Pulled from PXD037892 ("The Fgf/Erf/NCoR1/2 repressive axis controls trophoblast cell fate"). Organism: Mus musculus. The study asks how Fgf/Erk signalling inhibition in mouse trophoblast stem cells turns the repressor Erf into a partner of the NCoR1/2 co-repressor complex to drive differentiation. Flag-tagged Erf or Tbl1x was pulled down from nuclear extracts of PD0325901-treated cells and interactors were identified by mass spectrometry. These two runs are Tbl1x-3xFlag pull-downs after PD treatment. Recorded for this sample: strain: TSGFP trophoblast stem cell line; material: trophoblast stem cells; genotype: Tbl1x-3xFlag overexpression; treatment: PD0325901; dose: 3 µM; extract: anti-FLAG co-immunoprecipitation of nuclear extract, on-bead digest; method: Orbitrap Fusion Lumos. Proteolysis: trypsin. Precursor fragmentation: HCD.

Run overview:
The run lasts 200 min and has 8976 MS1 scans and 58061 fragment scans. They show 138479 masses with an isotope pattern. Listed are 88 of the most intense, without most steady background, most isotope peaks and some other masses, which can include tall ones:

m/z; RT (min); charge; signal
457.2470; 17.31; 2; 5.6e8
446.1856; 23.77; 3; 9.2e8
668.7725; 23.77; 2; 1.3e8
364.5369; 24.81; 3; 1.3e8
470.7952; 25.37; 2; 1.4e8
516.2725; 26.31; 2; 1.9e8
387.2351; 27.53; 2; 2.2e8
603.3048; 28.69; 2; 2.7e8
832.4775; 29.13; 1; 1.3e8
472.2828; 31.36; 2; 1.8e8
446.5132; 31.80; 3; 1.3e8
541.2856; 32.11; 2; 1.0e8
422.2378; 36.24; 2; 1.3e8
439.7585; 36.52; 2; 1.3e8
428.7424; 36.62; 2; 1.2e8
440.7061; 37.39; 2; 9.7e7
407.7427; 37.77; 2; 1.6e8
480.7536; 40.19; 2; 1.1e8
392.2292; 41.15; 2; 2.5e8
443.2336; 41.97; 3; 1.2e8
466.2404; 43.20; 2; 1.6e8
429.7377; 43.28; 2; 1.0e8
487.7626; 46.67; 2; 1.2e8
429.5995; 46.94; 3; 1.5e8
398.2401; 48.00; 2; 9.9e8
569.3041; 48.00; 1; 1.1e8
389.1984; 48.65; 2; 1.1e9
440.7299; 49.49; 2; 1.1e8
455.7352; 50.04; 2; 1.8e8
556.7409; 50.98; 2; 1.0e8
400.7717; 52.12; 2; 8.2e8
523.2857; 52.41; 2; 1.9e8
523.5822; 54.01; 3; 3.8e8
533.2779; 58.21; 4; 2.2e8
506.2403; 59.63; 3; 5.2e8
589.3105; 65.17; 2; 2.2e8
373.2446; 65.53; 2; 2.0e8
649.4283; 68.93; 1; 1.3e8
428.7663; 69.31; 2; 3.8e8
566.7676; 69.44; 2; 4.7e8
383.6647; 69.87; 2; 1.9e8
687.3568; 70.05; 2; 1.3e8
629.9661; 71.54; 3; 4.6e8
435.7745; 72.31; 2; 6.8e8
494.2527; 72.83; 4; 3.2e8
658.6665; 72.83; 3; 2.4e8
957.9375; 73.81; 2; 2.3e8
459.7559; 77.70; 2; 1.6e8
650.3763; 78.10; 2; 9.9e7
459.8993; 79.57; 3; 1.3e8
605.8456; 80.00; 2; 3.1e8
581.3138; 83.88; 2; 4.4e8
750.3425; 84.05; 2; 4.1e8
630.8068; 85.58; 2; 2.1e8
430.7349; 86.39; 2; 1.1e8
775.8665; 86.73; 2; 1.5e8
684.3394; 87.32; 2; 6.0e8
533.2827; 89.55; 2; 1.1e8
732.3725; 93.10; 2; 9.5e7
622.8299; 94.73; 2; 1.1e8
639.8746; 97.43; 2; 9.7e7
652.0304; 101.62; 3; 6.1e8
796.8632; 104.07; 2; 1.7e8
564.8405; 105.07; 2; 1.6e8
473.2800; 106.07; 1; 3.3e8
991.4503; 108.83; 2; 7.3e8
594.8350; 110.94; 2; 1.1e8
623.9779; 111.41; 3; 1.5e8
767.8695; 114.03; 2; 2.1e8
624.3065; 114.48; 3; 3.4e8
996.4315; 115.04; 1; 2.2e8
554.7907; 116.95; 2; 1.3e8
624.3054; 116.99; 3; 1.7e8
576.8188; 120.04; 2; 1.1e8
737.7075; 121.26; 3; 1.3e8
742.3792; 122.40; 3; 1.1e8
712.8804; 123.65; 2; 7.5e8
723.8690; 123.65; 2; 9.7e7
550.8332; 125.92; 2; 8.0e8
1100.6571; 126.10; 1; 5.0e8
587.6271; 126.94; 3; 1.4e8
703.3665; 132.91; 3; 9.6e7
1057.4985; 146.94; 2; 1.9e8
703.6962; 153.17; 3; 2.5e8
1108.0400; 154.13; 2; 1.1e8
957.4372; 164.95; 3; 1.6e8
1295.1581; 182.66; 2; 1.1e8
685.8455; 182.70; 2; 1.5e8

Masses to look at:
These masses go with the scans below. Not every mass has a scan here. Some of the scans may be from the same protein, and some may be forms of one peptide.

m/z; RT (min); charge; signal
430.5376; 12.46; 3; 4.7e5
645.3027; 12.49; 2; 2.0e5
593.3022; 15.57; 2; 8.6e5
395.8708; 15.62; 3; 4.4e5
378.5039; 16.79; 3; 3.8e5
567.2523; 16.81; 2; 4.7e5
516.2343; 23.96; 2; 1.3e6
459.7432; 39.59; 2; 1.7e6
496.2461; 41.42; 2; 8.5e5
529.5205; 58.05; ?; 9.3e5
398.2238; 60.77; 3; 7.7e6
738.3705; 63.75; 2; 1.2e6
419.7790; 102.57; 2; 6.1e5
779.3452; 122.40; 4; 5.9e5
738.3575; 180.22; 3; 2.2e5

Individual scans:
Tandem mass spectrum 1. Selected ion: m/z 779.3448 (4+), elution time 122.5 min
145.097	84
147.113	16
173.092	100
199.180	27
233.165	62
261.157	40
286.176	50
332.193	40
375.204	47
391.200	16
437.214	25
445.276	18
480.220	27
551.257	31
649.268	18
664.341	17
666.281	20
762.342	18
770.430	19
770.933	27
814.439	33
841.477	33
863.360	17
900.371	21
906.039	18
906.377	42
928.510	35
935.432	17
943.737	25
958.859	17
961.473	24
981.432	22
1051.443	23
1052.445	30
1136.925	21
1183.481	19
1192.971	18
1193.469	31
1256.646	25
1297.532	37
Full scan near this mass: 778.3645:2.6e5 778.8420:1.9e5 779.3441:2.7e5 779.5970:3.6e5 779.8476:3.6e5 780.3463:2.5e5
Putative IDs:
  TALLESDEHTC(mmts)PTC(mmts)HQNDVSPDALIANK (90%)
Peak annotations: 145.097 [a2], 147.113 [y1], 173.092 [b2], 261.157 [y2], 286.176 [b3], 332.193 [y3], 445.276 [y4], 841.477 [y8], 906.039 [y24 3+], 906.377 [y24 3+ isotope], 928.510 [y9], 943.737 [y25 3+], 981.432 [y26 3+], 1051.443 [y19-NH3 2+], 1256.646 [y12]

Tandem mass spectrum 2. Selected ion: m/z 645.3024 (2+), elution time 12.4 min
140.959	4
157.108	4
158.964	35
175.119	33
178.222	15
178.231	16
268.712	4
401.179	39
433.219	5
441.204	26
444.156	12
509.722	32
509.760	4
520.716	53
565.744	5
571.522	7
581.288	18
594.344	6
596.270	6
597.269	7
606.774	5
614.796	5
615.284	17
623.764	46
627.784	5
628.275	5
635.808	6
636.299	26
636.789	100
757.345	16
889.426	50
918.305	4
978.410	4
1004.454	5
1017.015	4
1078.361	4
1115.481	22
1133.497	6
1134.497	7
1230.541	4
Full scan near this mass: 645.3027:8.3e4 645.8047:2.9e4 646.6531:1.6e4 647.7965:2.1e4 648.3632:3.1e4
Putative IDs:
  REDYAAGQSHR (99%)
Peak annotations: 157.108 [y1-H2O], 175.119 [y1], 401.179 [b3], 636.299 [precursor-H2O 2+], 636.789 [precursor-NH3 2+], 889.426 [y8], 1004.454 [y9], 1115.481 [b10], 1133.497 [y10], 1134.497 [y10 isotope]

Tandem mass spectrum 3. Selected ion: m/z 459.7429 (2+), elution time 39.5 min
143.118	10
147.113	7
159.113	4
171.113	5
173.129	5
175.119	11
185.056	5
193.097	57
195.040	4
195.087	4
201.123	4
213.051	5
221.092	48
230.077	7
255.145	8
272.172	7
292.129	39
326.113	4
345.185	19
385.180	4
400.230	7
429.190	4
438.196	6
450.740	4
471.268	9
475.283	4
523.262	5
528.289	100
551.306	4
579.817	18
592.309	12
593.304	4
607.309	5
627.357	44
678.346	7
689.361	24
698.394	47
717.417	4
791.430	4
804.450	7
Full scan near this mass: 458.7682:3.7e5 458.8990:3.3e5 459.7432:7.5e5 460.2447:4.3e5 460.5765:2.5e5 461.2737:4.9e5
Putative IDs:
  GYAVGAQPR (99%)
Peak annotations: 143.118 [internal-AV-CO], 171.113 [internal-AV], 175.119 [y1], 193.097 [a2], 221.092 [b2], 255.145 [y2-NH3], 272.172 [y2], 292.129 [b3], 400.230 [y3], 450.740 [precursor-H2O 2+], 471.268 [y4], 528.289 [y5], 627.357 [y6], 698.394 [y7]

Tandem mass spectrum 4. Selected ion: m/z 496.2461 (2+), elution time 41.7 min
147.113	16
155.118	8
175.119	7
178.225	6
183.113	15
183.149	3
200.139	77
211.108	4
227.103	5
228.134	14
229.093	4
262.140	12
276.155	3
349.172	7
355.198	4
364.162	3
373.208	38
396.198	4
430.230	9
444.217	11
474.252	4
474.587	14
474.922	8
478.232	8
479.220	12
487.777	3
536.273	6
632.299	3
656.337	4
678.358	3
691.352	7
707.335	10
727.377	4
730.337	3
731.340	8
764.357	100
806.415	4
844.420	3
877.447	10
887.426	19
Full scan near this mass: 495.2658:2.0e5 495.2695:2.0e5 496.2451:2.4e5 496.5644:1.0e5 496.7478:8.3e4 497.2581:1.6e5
Putative IDs:
  NLGGNYPEK (99%)
Peak annotations: 147.113 [y1], 200.139 [a2], 211.108 [b2-NH3], 227.103 [internal-PE], 228.134 [b2], 229.093 [internal-GGN], 276.155 [y2], 355.198 [y3-H2O], 373.208 [y3], 536.273 [y4], 632.299 [y5-H2O], 707.335 [y6], 764.357 [y7], 877.447 [y8]

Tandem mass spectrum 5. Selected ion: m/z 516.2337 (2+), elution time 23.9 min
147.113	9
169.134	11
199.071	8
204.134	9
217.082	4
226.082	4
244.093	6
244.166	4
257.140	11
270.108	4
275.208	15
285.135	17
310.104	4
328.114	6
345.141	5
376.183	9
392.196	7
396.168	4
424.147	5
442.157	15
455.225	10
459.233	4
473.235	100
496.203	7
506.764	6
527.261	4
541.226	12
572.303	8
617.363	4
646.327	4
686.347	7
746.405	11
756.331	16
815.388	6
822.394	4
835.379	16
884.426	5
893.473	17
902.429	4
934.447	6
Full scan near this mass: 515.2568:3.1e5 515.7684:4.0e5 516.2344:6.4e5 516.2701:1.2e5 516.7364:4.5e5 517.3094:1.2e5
Putative IDs:
  ESENVPGDGK (99%)
Peak annotations: 147.113 [y1], 199.071 [b2-H2O], 204.134 [y2], 217.082 [b2], 226.082 [internal-EN-H2O], 244.093 [internal-EN], 270.108 [internal-PGD], 328.114 [b3-H2O], 376.183 [y4], 442.157 [b4-H2O], 455.225 [y5-H2O], 473.235 [y5], 541.226 [b5-H2O], 572.303 [y6], 686.347 [y7], 815.388 [y8], 902.429 [y9]
Probably co-isolated: HFELGGDKK (2+, m/z 515.77): 275.208 [y2], 285.135 [b2], 527.261 [b4], 617.363 [y6], 746.405 [y7], 756.331 [b7], 884.426 [b8], 893.473 [y8]

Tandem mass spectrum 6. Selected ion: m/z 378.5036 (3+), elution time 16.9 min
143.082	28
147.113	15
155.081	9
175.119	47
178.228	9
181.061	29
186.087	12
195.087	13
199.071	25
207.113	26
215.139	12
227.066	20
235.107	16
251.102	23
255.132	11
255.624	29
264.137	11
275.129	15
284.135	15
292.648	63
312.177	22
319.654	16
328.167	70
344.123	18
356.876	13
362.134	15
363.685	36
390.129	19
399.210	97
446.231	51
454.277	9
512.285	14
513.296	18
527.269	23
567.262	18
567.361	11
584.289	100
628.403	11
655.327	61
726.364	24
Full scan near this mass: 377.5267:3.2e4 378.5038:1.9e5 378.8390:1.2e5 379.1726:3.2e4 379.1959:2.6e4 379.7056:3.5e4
Putative IDs:
  EDYAAGQSHR (99%)
Peak annotations: 143.082 [internal-AA], 175.119 [y1], 186.087 [internal-GQ], 207.113 [internal-YA-CO], 227.066 [b2-H2O], 235.107 [internal-YA], 255.132 [y4-H2O 2+], 255.624 [y4-NH3 2+], 264.137 [y4 2+], 284.135 [y5-NH3 2+], 292.648 [y5 2+], 312.177 [y2], 319.654 [y6-NH3 2+], 328.167 [y6 2+], 363.685 [y7 2+], 390.129 [b3-H2O], 399.210 [y3], 527.269 [y4], 567.262 [y5-NH3], 584.289 [y5], 655.327 [y6], 726.364 [y7]

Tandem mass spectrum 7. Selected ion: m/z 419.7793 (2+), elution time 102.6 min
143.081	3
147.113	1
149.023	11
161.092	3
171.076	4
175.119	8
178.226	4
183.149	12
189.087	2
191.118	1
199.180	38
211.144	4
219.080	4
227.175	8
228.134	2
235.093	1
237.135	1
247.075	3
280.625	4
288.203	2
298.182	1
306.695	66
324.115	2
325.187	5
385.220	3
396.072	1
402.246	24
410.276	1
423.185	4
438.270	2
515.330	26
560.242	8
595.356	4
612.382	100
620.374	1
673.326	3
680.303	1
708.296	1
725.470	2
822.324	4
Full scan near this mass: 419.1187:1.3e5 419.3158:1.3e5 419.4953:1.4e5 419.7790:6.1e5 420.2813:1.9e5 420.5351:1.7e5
Putative IDs:
  LLPLNIR (99%)
Peak annotations: 175.119 [y1], 183.149 [internal-LP-CO], 199.180 [a2], 211.144 [internal-LP], 227.175 [b2], 228.134 [internal-LN], 288.203 [y2], 298.182 [y5-NH3 2+], 306.695 [y5 2+], 325.187 [internal-PLN], 385.220 [y3-NH3], 402.246 [y3], 438.270 [internal-LPLN], 515.330 [y4], 595.356 [y5-NH3], 612.382 [y5], 725.470 [y6]

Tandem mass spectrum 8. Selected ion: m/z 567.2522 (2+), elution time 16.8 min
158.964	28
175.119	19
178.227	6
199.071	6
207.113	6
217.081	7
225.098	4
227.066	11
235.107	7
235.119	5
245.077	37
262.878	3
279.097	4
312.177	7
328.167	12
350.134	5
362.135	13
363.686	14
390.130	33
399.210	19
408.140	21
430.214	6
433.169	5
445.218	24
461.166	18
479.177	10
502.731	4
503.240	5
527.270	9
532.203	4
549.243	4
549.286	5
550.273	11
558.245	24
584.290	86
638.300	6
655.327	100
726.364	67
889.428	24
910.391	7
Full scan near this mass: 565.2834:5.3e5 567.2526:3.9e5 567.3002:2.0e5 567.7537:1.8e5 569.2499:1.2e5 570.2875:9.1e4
Same neutral mass as scan 6, at another charge and at about the same time. Recurring here: scan 6's y2, y3, y4, y5, y6, y6 2+, y7 and y7 2+.
Putative IDs:
  EDYAAGQSHR (99%)
Peak annotations: 175.119 [y1], 207.113 [internal-YA-CO], 217.081 [a2], 225.098 [internal-SH], 227.066 [b2-H2O], 235.107 [internal-YA], 245.077 [b2], 279.097 [internal-DY], 312.177 [y2], 328.167 [y6 2+], 350.134 [internal-DYA], 363.686 [y7 2+], 390.130 [b3-H2O], 399.210 [y3], 408.140 [b3], 445.218 [y8 2+], 461.166 [b4-H2O], 479.177 [b4], 502.731 [y9 2+], 527.270 [y4], 532.203 [b5-H2O], 558.245 [precursor-H2O 2+], 584.290 [y5], 638.300 [y6-NH3], 655.327 [y6], 726.364 [y7], 889.428 [y8]

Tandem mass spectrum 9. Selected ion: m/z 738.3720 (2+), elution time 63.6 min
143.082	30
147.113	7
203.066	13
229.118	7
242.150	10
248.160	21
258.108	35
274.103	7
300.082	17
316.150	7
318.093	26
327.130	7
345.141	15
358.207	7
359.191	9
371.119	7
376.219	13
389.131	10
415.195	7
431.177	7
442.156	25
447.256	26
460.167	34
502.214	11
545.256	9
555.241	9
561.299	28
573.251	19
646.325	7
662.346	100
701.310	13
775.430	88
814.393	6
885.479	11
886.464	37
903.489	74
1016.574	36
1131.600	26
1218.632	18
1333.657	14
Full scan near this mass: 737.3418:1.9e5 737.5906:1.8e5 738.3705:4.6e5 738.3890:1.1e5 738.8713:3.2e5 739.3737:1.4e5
Putative IDs:
  AADSDLQITNAQTK (99%)
Peak annotations: 143.082 [b2], 147.113 [y1], 203.066 [internal-DS], 229.118 [internal-DL], 242.150 [internal-LQ], 248.160 [y2], 258.108 [b3], 274.103 [internal-ADS], 300.082 [internal-DSD-H2O], 316.150 [internal-SDL], 318.093 [internal-DSD], 327.130 [b4-H2O], 345.141 [b4], 358.207 [y3-H2O], 359.191 [y3-NH3], 376.219 [y3], 389.131 [internal-ADSD], 415.195 [internal-TNAQ], 431.177 [internal-DSDL], 442.156 [b5-H2O], 447.256 [y4], 460.167 [b5], 545.256 [a6], 555.241 [b6-H2O], 561.299 [y5], 573.251 [b6], 662.346 [y6], 701.310 [b7], 775.430 [y7], 814.393 [b8], 885.479 [y8-H2O], 886.464 [y8-NH3], 903.489 [y8], 1016.574 [y9], 1131.600 [y10], 1218.632 [y11], 1333.657 [y12]

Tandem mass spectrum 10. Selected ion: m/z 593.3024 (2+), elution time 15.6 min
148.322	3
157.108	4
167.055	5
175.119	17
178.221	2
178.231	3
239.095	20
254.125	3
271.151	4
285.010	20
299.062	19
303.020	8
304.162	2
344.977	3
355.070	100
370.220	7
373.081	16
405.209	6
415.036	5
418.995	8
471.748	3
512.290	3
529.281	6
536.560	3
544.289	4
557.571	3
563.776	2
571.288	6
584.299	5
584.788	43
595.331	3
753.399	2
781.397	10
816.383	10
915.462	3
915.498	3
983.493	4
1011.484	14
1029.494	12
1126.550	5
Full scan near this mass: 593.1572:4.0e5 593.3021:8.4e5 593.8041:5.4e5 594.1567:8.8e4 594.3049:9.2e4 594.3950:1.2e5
Putative IDs:
  RNVPQGETER (99%)
Peak annotations: 157.108 [y1-H2O], 175.119 [y1], 254.125 [b2-NH3], 271.151 [b2], 304.162 [y2], 370.220 [b3], 405.209 [y3], 584.299 [precursor-H2O 2+], 584.788 [precursor-NH3 2+], 595.331 [b5], 753.399 [a7], 781.397 [b7], 816.383 [y7], 983.493 [a9], 1011.484 [b9], 1029.494 [y9]

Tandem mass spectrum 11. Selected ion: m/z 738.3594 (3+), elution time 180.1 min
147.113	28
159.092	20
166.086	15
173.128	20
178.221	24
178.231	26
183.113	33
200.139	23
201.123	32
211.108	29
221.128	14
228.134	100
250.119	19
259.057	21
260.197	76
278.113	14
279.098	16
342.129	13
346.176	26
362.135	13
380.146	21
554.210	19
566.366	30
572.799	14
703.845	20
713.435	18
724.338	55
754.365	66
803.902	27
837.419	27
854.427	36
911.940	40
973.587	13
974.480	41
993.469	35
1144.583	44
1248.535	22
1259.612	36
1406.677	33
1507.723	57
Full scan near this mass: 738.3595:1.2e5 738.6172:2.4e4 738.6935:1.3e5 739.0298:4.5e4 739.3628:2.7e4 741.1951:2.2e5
Putative IDs:
  LNYDTVTFDGLHISLC(mmts)DLK (99%)
Peak annotations: 147.113 [y1], 173.128 [internal-TV-CO], 183.113 [internal-TV-H2O], 200.139 [a2], 201.123 [internal-TV], 211.108 [b2-NH3], 228.134 [b2], 250.119 [internal-NY-CO], 260.197 [y2], 278.113 [internal-NY], 279.098 [internal-YD], 362.135 [internal-YDT-H2O], 380.146 [internal-YDT], 572.799 [y10 2+], 703.845 [y12 2+], 724.338 [y6], 754.365 [y13 2+], 803.902 [y14 2+], 837.419 [y7], 854.427 [y15 2+], 911.940 [y16 2+], 974.480 [y8], 993.469 [y17 2+], 1144.583 [y10], 1259.612 [y11], 1406.677 [y12], 1507.723 [y13]

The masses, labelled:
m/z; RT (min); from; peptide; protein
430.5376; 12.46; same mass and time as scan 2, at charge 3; REDYAAGQSHR; Rbbp6
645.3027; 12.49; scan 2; REDYAAGQSHR; Rbbp6
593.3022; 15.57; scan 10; RNVPQGETER; Rbbp6
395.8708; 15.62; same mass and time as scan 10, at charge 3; RNVPQGETER; Rbbp6
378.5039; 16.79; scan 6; EDYAAGQSHR; Rbbp6
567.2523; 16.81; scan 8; EDYAAGQSHR; Rbbp6
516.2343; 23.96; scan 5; ESENVPGDGK; Rbbp6
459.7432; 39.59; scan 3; GYAVGAQPR; Rbbp6
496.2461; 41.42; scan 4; NLGGNYPEK; Rbbp6
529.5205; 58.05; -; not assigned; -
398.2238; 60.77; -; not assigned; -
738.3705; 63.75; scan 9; AADSDLQITNAQTK; Rbbp6
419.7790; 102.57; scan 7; LLPLNIR; Rbbp6
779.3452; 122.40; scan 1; TALLESDEHTC(mmts)PTC(mmts)HQNDVSPDALIANK; Rbbp6
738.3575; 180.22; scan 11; LNYDTVTFDGLHISLC(mmts)DLK; Rbbp6

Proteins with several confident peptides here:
- Scans 1, 2, 3, 4, 5, 6, 7, 8, 9, 10 and 11: 10 peptides of E3 ubiquitin-protein ligase RBBP6 (Rbbp6, P97868). These scans cover residues 12-30, 41-54, 287-314, 785-794, 845-853, 866-872, 881-891, 894-902 and 921-930 of its 1790 residues.